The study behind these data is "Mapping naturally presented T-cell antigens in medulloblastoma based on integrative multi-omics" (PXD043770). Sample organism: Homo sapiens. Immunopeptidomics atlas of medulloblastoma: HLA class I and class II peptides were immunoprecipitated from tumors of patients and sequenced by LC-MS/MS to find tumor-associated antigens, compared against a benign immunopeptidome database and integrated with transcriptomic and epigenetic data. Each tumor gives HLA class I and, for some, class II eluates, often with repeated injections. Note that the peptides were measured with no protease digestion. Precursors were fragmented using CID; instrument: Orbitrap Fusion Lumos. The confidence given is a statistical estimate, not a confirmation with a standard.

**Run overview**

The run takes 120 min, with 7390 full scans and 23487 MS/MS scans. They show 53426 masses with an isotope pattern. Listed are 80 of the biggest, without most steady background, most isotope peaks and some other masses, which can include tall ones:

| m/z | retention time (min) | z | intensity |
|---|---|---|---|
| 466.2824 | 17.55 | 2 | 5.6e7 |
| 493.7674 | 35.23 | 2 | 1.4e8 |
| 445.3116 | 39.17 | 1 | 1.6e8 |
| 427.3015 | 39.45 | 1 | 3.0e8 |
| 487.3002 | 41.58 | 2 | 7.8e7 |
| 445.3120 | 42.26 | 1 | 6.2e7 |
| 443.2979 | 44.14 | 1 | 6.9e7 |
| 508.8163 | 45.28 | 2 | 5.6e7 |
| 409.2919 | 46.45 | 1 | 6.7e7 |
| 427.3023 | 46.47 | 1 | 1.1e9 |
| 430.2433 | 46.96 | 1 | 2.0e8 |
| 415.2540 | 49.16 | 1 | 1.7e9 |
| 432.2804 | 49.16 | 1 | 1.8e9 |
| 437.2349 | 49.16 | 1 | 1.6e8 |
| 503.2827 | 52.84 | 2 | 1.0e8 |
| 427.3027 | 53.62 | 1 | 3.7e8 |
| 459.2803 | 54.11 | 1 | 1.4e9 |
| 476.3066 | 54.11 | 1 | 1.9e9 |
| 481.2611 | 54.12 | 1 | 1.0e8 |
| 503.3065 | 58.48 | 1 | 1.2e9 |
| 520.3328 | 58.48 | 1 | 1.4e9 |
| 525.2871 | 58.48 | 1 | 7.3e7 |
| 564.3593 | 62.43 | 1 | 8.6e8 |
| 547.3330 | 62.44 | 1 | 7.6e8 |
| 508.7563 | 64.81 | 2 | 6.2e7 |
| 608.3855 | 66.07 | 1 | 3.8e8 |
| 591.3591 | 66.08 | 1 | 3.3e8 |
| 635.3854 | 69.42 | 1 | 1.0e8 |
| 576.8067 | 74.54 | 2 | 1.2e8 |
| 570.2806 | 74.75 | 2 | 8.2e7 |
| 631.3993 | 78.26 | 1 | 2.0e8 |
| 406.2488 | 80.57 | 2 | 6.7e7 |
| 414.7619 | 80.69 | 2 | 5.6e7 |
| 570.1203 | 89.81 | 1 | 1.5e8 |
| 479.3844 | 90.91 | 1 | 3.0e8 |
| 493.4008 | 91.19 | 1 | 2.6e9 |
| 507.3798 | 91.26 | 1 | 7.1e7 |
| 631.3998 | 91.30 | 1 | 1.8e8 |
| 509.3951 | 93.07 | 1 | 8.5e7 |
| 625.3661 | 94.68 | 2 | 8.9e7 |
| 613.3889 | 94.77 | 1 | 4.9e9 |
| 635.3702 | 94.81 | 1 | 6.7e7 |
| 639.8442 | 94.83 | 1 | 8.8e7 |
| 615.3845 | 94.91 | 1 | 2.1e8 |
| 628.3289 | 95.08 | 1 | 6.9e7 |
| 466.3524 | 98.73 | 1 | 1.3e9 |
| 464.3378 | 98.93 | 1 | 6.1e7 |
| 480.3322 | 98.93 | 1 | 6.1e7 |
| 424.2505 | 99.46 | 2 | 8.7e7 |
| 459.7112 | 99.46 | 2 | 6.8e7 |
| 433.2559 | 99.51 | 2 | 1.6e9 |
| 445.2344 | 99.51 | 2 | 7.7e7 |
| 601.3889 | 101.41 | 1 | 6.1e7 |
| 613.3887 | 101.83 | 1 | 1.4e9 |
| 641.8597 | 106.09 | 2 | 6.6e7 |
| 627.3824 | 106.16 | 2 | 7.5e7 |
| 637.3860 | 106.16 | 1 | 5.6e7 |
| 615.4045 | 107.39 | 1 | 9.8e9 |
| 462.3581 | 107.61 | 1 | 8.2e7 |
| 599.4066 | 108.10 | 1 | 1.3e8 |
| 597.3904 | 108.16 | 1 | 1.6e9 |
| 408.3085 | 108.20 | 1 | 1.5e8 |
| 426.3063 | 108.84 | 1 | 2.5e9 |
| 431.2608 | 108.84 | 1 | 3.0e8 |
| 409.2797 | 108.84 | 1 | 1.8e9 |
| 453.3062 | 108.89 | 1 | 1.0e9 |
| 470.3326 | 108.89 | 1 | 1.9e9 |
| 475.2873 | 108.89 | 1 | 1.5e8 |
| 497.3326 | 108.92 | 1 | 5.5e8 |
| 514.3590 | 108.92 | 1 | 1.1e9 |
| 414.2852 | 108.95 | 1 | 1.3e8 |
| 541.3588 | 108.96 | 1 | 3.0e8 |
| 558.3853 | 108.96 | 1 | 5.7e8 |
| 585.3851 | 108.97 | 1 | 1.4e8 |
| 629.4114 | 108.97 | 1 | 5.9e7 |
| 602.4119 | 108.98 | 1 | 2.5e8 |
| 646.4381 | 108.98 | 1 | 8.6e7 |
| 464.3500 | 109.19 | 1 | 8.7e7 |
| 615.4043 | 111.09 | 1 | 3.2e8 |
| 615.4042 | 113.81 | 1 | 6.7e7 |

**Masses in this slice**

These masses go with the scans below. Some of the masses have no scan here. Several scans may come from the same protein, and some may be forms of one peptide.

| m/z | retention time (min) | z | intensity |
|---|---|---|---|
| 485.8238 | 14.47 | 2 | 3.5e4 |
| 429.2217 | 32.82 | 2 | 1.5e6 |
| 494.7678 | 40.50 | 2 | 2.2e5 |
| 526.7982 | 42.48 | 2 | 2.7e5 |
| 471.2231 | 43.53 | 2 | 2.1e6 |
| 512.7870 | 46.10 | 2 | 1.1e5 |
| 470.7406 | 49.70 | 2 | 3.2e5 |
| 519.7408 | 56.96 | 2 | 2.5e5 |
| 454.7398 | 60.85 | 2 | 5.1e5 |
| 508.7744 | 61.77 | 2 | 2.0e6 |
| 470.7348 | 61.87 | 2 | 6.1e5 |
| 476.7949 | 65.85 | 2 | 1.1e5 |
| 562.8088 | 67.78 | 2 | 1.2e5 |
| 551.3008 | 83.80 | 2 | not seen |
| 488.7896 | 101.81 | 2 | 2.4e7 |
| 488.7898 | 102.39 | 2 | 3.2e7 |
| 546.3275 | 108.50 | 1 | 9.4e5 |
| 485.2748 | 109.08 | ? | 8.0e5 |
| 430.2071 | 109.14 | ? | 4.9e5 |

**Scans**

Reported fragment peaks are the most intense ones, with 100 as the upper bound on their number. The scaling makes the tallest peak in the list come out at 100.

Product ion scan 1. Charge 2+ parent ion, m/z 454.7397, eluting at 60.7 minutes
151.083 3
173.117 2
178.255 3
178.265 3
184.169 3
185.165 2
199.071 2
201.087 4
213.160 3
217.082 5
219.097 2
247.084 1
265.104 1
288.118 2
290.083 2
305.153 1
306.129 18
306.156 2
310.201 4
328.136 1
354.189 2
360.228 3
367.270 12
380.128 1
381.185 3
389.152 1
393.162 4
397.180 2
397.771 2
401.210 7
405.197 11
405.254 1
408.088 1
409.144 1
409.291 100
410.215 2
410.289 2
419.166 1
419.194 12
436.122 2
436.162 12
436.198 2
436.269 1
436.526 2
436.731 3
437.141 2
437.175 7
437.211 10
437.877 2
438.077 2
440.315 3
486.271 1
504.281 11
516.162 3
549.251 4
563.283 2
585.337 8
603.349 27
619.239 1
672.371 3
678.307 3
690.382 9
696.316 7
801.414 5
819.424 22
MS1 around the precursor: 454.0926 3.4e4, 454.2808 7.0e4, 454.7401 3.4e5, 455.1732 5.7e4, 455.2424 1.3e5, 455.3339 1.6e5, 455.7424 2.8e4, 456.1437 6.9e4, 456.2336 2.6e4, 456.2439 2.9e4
Proposed sequence: LVFGSVSEA - 0.99
From: PAT complex subunit CCDC47 (CCDC47, Q96A33)
Assignments:
a(2): 185.165
y(2)-H2O: 201.087
b(2): 213.160
y(2): 219.097
y(3)-H2O: 288.118
y(3): 306.129
b(3): 360.228
y(4): 405.197
b(5)-H2O: 486.271
b(5): 504.281
y(6): 549.251
b(6)-H2O: 585.337
b(6): 603.349
b(7)-H2O: 672.371
y(7)-H2O: 678.307
b(7): 690.382
y(7): 696.316
b(8)-H2O: 801.414
b(8): 819.424

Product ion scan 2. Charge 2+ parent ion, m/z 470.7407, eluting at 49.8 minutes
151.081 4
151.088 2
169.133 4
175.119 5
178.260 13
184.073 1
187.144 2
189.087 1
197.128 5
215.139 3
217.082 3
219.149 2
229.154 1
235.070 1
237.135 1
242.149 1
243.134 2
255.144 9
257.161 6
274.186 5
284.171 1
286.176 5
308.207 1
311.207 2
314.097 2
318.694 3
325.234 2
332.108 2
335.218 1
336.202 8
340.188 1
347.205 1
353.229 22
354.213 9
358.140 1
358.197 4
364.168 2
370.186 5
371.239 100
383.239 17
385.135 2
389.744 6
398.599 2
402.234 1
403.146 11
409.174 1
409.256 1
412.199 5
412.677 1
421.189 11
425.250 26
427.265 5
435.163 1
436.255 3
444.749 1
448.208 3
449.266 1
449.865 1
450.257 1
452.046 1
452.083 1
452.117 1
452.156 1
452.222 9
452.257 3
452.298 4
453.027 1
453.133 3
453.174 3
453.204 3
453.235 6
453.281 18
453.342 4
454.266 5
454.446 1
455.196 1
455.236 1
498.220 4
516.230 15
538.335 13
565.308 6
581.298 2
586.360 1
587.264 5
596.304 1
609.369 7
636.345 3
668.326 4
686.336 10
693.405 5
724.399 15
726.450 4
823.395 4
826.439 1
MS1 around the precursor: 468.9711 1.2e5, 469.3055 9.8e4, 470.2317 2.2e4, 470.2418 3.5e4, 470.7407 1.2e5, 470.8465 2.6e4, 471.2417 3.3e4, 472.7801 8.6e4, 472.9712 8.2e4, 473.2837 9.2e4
Proposed sequence: DTDAIAVHV - 0.99
From: Neurobeachin-like protein 2 (NBEAL2, Q6ZNJ1)
Assignments:
a(2): 189.087
b(2): 217.082
y(2)-H2O: 237.135
y(2): 255.144
b(3)-H2O: 314.097
b(3): 332.108
y(3)-H2O: 336.202
y(3): 354.213
b(4)-H2O: 385.135
b(4): 403.146
b(8)++: 412.199
y(4): 425.250
b(5)-H2O: 498.220
b(5): 516.230
y(5): 538.335
b(6): 587.264
y(6): 609.369
b(7)-H2O: 668.326
b(7): 686.336
y(7): 724.399
b(8): 823.395

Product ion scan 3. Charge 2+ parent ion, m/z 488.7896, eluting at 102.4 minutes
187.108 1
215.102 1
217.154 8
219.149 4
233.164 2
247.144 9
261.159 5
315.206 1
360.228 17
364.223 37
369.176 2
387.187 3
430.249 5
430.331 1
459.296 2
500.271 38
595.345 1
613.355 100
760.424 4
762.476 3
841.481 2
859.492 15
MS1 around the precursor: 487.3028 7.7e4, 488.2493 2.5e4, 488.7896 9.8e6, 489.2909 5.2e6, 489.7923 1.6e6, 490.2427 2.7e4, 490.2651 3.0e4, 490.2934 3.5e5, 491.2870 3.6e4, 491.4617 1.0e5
Proposed sequence: DVTAIIFVV - 0.99
From: Guanine nucleotide-binding protein G(s) subunit alpha isoforms short (GNAS, P63092)
Assignments:
a(2): 187.108
b(2): 215.102
y(2): 217.154
int(FV-CO): 219.149
int(IF-CO): 233.164
int(FV): 247.144
int(IF): 261.159
int(IFV): 360.228
y(3): 364.223
b(4)-H2O: 369.176
b(4): 387.187
y(4)-H2O: 459.296
b(5): 500.271
b(6)-H2O: 595.345
b(6): 613.355
b(7): 760.424
y(7): 762.476
b(8)-H2O: 841.481
b(8): 859.492

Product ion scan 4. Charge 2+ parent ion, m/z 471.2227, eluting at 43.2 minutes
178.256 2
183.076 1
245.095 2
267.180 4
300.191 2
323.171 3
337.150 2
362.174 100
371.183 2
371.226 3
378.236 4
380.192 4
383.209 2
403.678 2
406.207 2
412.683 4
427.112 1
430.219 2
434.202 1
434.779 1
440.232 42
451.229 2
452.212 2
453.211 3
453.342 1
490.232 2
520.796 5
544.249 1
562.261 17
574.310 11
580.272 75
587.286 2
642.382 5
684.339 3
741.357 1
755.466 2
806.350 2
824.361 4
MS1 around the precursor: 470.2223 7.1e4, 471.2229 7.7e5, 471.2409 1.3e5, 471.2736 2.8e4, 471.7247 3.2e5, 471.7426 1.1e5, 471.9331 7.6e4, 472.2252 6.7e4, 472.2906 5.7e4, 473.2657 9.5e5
Proposed sequence: EAGPPQPM(ox)V - 0.99
From: Pre-B-cell leukemia transcription factor-interacting protein 1 (PBXIP1, Q96AQ6)
Assignments:
b(2)-H2O: 183.076
int(PM(ox)): 245.095
int(PPQ): 323.171
b(4)-H2O: 337.150
y(3): 362.174
int(GPPQ): 380.192
b(5)-H2O: 434.202
b(5): 452.212
y(4): 490.232
b(6)-H2O: 562.261
b(6): 580.272
y(5): 587.286
y(6): 684.339
y(7): 741.357
b(8)-H2O: 806.350
b(8): 824.361

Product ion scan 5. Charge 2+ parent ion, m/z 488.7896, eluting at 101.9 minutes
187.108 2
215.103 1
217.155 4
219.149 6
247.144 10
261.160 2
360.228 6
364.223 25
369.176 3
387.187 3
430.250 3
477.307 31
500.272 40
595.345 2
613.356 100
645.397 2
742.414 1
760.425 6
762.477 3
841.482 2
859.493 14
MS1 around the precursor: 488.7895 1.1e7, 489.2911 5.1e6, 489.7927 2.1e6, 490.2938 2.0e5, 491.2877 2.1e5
Same precursor as scan 3. The peaks in common include that scan's b(4), b(5), b(6), b(7), b(8), y(2), y(3) and y(7).
Proposed sequence: DVTAIIFVV - 0.99
From: Guanine nucleotide-binding protein G(s) subunit alpha isoforms short (GNAS, P63092)
Assignments:
a(2): 187.108
b(2): 215.103
y(2): 217.155
int(FV-CO): 219.149
int(FV): 247.144
int(IF): 261.160
int(IFV): 360.228
y(3): 364.223
b(4)-H2O: 369.176
b(4): 387.187
y(4): 477.307
b(5): 500.272
b(6)-H2O: 595.345
b(6): 613.356
b(7)-H2O: 742.414
b(7): 760.425
y(7): 762.477
b(8)-H2O: 841.482
b(8): 859.493

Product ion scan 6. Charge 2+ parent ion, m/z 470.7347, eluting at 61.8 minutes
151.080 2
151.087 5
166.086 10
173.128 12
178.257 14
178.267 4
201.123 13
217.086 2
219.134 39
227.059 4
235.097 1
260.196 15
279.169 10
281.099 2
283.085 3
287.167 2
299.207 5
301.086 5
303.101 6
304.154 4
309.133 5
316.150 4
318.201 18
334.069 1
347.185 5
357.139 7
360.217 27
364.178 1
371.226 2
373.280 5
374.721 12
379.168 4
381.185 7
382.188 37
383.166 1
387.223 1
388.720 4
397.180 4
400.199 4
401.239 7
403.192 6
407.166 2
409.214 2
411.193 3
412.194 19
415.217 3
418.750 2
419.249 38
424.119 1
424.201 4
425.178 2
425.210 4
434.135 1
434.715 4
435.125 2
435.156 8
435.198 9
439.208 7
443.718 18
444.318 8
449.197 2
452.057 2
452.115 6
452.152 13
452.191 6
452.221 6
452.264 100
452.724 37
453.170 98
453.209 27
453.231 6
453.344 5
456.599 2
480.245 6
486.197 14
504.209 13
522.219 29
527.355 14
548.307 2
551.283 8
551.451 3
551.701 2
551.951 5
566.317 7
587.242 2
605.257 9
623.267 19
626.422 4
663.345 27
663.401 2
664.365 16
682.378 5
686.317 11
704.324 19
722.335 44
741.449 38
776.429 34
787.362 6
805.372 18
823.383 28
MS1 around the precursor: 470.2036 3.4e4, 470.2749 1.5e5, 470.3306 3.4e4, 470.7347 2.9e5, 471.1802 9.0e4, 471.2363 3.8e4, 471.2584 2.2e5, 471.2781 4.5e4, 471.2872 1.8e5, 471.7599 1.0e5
Proposed sequence: ESASFTVTV - 0.99
From: Obscurin-like protein 1 (OBSL1, O75147)
Assignments:
y(2)-H2O: 201.123
y(2): 219.134
y(3): 318.201
b(4)-H2O: 357.139
y(4)-H2O: 401.239
y(4): 419.249
b(5)-H2O: 504.209
b(5): 522.219
y(5)-H2O: 548.307
y(5): 566.317
b(6)-H2O: 605.257
b(6): 623.267
b(7)-H2O: 704.324
b(7): 722.335
b(8)-H2O: 805.372
b(8): 823.383

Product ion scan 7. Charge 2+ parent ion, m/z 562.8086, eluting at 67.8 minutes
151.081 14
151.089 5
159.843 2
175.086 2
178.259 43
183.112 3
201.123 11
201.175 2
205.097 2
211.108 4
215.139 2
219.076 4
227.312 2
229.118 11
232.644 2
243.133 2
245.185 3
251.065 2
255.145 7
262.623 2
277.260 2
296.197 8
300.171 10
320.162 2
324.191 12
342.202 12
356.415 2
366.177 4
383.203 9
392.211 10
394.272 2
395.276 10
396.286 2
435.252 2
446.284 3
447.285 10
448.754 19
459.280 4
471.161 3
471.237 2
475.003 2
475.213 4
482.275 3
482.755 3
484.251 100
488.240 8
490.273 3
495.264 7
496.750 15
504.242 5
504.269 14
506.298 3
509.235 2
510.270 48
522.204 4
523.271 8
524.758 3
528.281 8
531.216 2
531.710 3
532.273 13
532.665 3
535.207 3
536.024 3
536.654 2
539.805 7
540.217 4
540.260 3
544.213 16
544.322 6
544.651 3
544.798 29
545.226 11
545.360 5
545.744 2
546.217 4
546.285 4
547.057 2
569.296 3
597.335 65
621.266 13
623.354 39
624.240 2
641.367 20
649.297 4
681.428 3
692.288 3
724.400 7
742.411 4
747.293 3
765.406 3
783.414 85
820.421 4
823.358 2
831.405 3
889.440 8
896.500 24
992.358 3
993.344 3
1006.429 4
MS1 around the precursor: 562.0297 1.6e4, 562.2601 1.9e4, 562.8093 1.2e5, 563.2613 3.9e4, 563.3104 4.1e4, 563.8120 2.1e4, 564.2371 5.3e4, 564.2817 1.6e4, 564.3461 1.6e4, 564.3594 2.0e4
Proposed sequence: EVIWLTQHV - 0.99
From: Dynactin subunit 4 (DCTN4, Q9UJW0)
Assignments:
a(2): 201.123
b(2)-H2O: 211.108
int(LT): 215.139
b(2): 229.118
y(2): 255.145
int(IW): 300.171
b(3)-H2O: 324.191
b(3): 342.202
y(3)-NH3: 366.177
y(3): 383.203
y(6)++: 392.211
y(7)++: 448.754
y(4): 484.251
b(8)-H2O++: 495.264
b(8)++: 504.269
b(4)-H2O: 510.270
b(4): 528.281
y(5): 597.335
b(5)-H2O: 623.354
b(5): 641.367
b(6)-H2O: 724.400
b(6): 742.411
y(6)-H2O: 765.406
y(6): 783.414
y(7): 896.500

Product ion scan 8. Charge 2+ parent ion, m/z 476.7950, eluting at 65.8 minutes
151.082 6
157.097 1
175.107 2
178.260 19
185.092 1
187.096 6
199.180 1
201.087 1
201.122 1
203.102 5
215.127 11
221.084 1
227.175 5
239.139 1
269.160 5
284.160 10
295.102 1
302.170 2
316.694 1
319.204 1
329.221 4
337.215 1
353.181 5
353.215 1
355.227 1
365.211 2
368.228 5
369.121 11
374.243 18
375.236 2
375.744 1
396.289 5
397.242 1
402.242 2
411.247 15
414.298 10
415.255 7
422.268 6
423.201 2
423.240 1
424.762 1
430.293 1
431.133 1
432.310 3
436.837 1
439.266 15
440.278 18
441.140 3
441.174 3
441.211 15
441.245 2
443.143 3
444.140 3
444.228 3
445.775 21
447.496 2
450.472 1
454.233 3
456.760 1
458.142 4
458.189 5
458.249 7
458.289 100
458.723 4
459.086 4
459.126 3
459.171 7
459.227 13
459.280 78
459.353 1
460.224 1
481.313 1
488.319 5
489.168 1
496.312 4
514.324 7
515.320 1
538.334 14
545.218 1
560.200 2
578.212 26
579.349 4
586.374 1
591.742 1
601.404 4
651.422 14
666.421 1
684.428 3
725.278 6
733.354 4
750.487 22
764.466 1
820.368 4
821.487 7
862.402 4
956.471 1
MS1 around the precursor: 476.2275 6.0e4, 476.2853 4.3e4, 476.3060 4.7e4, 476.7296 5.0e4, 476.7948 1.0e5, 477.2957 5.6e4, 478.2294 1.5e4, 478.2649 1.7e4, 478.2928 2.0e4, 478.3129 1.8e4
Proposed sequence: TTVLVAVHL - 0.99
From: Protein orai-3 (ORAI3, Q9BRQ5) (or a close relative)
Assignments:
a(2): 175.107
b(2)-H2O: 185.092
b(2): 203.102
y(2): 269.160
b(3)-H2O: 284.160
b(3): 302.170
y(3): 368.228
y(7)++: 375.744
b(4)-H2O: 397.242
b(8)-H2O++: 402.242
b(8)++: 411.247
b(4): 415.255
y(4): 439.266
b(5)-H2O: 496.312
b(5): 514.324
y(5): 538.334
y(6): 651.422
b(7)-H2O: 666.421
b(7): 684.428
y(7): 750.487
b(8): 821.487

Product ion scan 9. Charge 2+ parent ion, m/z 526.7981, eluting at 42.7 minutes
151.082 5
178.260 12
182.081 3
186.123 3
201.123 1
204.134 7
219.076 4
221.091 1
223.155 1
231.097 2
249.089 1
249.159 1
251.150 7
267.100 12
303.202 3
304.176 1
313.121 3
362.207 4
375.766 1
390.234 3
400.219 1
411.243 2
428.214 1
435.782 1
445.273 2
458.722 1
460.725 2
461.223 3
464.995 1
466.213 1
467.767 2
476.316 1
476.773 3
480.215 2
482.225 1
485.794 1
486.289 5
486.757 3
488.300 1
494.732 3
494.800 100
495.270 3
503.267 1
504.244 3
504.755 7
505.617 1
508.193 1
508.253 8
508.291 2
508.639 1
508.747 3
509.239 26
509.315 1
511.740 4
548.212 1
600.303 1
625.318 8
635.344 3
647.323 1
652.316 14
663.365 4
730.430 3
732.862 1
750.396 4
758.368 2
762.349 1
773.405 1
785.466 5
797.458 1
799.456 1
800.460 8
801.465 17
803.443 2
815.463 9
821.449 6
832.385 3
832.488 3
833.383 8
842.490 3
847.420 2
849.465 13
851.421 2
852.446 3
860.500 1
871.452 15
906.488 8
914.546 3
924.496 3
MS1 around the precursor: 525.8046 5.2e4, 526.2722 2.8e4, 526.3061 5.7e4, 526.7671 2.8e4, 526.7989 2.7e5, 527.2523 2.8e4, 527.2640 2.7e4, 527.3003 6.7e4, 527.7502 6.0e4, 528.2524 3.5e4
Proposed sequence: RVM(ox)IFSVGK - 0.90
From: Cytochrome P450 1B1 (CYP1B1, Q16678)
Assignments:
y(2)-H2O: 186.123
y(2): 204.134
y(3): 303.202
y(4): 390.234
precursor-CH4SO++: 494.800
b(5): 663.365
b(6): 750.396
b(7)-CH4SO: 785.466
y(8)-CH4SO: 832.488
b(8)-CH4SO: 842.490
b(7): 849.465
b(8): 906.488

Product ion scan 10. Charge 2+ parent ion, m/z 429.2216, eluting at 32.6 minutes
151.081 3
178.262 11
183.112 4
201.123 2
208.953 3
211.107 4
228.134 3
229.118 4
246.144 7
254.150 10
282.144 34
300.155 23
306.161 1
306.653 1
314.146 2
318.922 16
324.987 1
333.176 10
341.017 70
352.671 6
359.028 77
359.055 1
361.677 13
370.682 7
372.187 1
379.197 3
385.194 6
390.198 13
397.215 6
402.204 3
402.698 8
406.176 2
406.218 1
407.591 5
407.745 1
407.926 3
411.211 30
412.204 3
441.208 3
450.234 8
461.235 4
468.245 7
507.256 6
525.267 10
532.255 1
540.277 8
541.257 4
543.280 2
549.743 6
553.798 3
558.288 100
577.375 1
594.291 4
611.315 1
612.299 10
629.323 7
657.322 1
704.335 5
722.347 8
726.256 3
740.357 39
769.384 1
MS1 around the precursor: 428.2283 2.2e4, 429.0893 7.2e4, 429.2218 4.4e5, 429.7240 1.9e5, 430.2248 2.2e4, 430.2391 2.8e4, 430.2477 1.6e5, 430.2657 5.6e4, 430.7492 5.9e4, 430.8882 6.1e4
Proposed sequence: EVAPAGSQV - 0.99
From: Obscurin-like protein 1 (OBSL1, O75147)
Assignments:
a(2): 201.123
b(2)-H2O: 211.107
y(2)-H2O: 228.134
b(2): 229.118
y(2): 246.144
b(3)-H2O: 282.144
b(3): 300.155
y(3): 333.176
y(4)-H2O: 372.187
b(4)-H2O: 379.197
y(4): 390.198
int(PAGSQ): 441.208
b(5)-H2O: 450.234
y(5): 461.235
b(5): 468.245
b(6)-H2O: 507.256
b(6): 525.267
y(6)-H2O: 540.277
y(6)-NH3: 541.257
y(6): 558.288
b(7)-H2O: 594.291
y(7)-H2O: 611.315
b(7): 612.299
y(7): 629.323
b(8)-H2O: 722.347
b(8): 740.357

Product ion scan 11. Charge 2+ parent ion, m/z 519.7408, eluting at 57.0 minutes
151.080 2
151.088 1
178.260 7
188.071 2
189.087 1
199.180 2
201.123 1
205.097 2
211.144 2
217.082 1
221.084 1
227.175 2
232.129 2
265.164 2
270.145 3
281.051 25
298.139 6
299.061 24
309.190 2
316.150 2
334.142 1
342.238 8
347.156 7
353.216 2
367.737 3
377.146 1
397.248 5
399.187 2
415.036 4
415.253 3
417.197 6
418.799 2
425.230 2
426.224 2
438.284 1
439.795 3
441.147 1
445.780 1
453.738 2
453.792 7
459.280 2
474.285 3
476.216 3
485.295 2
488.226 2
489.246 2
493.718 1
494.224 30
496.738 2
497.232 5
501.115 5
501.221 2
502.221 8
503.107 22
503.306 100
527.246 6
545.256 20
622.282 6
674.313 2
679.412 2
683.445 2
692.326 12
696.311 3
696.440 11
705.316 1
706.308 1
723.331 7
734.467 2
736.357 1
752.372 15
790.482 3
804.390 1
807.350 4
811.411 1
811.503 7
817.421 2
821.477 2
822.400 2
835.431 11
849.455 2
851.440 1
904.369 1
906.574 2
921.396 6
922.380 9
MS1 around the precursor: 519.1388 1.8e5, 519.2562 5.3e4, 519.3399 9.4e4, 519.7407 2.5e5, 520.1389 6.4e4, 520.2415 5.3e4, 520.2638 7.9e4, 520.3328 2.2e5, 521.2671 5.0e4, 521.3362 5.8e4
Proposed sequence: DTVTQFDNV - 0.99
From: SWI/SNF complex subunit SMARCC2 (SMARCC2, Q8TAQ2)
Assignments:
a(2): 189.087
b(2): 217.082
y(2): 232.129
b(3)-H2O: 298.139
b(3): 316.150
y(3): 347.156
int(FDN): 377.146
b(4)-H2O: 399.187
b(4): 417.197
y(4)-H2O: 476.216
y(4): 494.224
b(5)-H2O: 527.246
b(5): 545.256
y(5): 622.282
b(6)-H2O: 674.313
b(6): 692.326
y(6)-H2O: 705.316
y(6)-NH3: 706.308
y(6): 723.331
y(7)-H2O: 804.390
b(7): 807.350
y(7): 822.400
b(8)-NH3: 904.369
b(8): 921.396
Probable second peptide in the scan: TSVPDHVVW/2 at m/z 520.26, with y(1) 205.097, b(7) 736.357, y(6) 752.372, b(8) 835.431, y(7) 851.440

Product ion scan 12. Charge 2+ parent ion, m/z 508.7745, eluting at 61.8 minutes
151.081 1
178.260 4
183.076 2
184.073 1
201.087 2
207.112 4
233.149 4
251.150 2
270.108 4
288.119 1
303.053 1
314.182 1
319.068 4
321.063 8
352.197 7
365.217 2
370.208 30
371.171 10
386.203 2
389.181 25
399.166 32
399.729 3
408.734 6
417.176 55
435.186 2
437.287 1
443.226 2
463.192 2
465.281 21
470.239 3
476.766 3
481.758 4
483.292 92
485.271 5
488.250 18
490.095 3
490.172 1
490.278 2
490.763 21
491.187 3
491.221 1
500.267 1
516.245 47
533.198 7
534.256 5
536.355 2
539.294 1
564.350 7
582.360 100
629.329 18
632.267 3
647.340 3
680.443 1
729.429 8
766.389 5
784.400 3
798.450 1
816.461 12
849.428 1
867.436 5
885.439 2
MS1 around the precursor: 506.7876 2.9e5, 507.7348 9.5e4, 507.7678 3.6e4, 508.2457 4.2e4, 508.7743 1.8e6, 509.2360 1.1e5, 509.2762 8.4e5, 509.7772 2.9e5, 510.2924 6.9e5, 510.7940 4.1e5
Proposed sequence: EASFVLHTI - 0.99
From: Ribosomal protein S6 kinase alpha-1 (RPS6KA1, Q15418)
Assignments:
b(2)-H2O: 183.076
b(2): 201.087
y(2): 233.149
int(LH): 251.150
b(3)-H2O: 270.108
b(3): 288.119
y(3)-H2O: 352.197
y(6)++: 365.217
y(3): 370.208
y(7)-H2O++: 399.729
y(7)++: 408.734
b(4)-H2O: 417.176
b(4): 435.186
b(8)++: 443.226
y(4)-H2O: 465.281
y(4): 483.292
b(5)-H2O: 516.245
b(5): 534.256
y(5)-H2O: 564.350
y(5): 582.360
b(6)-H2O: 629.329
b(6): 647.340
y(6): 729.429
b(7)-H2O: 766.389
b(7): 784.400
y(7)-H2O: 798.450
y(7): 816.461
b(8)-H2O: 867.436
b(8): 885.439

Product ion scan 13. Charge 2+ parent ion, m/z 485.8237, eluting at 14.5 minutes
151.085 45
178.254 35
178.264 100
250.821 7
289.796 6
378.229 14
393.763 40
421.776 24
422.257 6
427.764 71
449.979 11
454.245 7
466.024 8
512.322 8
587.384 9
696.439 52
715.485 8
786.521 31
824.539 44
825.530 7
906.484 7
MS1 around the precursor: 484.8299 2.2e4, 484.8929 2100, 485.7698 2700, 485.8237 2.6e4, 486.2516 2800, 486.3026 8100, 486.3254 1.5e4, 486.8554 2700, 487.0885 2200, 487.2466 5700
Proposed sequence: AIAKQALKK - 0.99
From: N-lysine methyltransferase KMT5A (KMT5A, Q9NQR1)
Assignments:
y(7)++: 393.763
b(5): 512.322
y(5): 587.384
b(7): 696.439
y(6): 715.485
y(7): 786.521
b(8): 824.539

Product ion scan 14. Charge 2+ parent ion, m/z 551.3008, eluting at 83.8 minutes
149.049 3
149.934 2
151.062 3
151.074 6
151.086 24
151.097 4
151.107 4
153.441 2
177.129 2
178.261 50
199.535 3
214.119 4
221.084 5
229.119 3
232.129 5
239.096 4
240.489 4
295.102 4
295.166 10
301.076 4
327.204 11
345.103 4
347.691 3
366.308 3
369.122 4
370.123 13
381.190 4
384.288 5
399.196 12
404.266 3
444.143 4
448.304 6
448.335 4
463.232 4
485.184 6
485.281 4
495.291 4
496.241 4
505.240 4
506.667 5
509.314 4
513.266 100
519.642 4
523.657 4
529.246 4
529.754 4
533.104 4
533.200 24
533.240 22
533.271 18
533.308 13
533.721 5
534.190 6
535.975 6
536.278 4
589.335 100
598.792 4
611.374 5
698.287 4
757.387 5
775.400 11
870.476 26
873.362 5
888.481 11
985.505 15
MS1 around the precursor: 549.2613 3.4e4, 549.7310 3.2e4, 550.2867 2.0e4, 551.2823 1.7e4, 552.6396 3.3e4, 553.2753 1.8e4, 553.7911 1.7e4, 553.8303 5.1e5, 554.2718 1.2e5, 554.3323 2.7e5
Proposed sequence: NVIGEPFLNV - 0.99
From: DNA replication licensing factor MCM4 (MCM4, P33991)
Assignments:
b(2): 214.119
y(2): 232.129
b(3): 327.204
b(5)-NH3: 496.241
b(5): 513.266
y(5): 589.335
b(7): 757.387
y(7): 775.400
b(8): 870.476
y(8): 888.481

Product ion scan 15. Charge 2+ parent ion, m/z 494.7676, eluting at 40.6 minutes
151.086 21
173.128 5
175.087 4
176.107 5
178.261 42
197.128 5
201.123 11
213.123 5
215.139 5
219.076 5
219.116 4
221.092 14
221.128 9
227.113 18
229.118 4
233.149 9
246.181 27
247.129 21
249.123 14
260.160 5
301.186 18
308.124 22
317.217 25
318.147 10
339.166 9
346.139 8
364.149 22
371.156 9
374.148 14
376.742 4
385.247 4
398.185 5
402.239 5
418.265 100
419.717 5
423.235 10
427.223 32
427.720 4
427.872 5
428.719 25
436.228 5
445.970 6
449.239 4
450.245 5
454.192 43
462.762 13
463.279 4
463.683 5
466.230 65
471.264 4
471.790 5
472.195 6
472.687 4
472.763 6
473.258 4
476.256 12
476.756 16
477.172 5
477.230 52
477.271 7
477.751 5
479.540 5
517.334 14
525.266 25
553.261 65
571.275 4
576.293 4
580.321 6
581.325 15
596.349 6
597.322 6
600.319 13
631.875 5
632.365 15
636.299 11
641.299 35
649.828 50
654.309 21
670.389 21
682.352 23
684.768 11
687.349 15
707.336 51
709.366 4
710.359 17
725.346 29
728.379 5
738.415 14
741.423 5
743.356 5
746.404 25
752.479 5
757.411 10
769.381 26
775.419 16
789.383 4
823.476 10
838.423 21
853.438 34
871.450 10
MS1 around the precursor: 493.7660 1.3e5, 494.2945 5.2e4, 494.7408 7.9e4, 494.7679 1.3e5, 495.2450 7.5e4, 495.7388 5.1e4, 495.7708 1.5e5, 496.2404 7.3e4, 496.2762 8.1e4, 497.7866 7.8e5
Proposed sequence: ELNDVTAKV - 0.99
From: RING finger protein 141 (RNF141, Q8WVD5)
Assignments:
y(4)-NH3++: 201.123
a(2): 215.139
y(2): 246.181
int(TAK): 301.186
y(3): 317.217
b(3)-H2O: 339.166
y(4): 418.265
b(8)-H2O++: 427.223
b(8)-NH3++: 427.720
b(8)++: 436.228
b(4)-H2O: 454.192
y(5): 517.334
b(5)-H2O: 553.261
b(5): 571.275
y(6): 632.365
b(6)-H2O: 654.309
b(7)-H2O: 725.346
b(7): 743.356
y(7): 746.404
b(8)-H2O: 853.438
b(8): 871.450

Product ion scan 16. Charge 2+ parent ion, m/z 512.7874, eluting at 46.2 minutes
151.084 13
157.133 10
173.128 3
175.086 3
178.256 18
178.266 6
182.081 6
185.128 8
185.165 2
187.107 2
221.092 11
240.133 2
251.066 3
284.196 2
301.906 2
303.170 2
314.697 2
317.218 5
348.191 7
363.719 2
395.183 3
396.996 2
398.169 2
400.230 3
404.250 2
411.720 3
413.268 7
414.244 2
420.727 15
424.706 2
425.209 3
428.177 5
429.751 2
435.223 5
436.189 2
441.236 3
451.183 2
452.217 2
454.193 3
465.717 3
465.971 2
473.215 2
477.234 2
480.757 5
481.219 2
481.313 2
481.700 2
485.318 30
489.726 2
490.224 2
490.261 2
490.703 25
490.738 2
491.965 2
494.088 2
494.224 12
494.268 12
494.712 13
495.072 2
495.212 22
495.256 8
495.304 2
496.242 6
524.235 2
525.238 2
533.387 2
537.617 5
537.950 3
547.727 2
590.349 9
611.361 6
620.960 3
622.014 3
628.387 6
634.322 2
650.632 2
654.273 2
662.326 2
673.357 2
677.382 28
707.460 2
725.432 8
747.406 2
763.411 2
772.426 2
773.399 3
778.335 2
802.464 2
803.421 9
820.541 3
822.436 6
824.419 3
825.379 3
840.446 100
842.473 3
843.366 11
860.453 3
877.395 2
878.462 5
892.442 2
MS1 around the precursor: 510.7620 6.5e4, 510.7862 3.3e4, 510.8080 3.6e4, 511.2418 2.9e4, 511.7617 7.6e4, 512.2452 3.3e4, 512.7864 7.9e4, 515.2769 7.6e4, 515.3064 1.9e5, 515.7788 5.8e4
Proposed sequence: AIYSSVSGLK - 0.99
From: Zinc finger protein 512B (ZNF512B, Q96KM6)
Assignments:
a(2): 157.133
b(2): 185.128
y(3): 317.218
b(3): 348.191
y(4): 404.250
y(8)-H2O++: 411.720
y(8)++: 420.727
b(4): 435.223
y(6): 590.349
y(7): 677.382
y(8)-H2O: 822.436
y(8): 840.446
b(9)-H2O: 860.453
b(9): 878.462

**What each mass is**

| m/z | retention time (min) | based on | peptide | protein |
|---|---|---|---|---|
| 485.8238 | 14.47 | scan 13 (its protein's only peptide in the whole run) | AIAKQALKK | KMT5A (rests on one peptide) |
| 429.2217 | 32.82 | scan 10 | EVAPAGSQV | OBSL1 |
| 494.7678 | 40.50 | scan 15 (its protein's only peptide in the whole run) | ELNDVTAKV | RNF141 (rests on one peptide) |
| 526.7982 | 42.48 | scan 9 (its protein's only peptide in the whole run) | RVM(ox)IFSVGK | CYP1B1 (rests on one peptide) |
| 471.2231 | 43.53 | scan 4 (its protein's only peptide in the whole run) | EAGPPQPM(ox)V | PBXIP1 (rests on one peptide) |
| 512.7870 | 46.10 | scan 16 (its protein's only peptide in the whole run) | AIYSSVSGLK | ZNF512B (rests on one peptide) |
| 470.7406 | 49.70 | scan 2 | DTDAIAVHV | NBEAL2 |
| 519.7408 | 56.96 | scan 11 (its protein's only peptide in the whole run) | DTVTQFDNV | SMARCC2 (rests on one peptide) |
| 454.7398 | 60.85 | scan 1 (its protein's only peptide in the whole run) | LVFGSVSEA | CCDC47 (rests on one peptide) |
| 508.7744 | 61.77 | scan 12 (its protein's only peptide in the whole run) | EASFVLHTI | RPS6KA1 (rests on one peptide) |
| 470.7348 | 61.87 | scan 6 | ESASFTVTV | OBSL1 |
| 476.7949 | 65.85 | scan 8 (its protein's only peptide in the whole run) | TTVLVAVHL | ORAI3 (or a close relative) (rests on one peptide) |
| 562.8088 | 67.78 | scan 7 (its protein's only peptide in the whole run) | EVIWLTQHV | DCTN4 (rests on one peptide) |
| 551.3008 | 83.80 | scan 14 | NVIGEPFLNV | MCM4 |
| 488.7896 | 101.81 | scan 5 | DVTAIIFVV | GNAS |
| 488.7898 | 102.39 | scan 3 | DVTAIIFVV | GNAS |
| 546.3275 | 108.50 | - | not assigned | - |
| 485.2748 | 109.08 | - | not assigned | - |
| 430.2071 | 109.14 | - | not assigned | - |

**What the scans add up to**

- Scans 6 and 10: 2 peptides of Obscurin-like protein 1 (OBSL1, O75147). These scans cover residues 975-983 and 1104-1112 of its 1896 residues.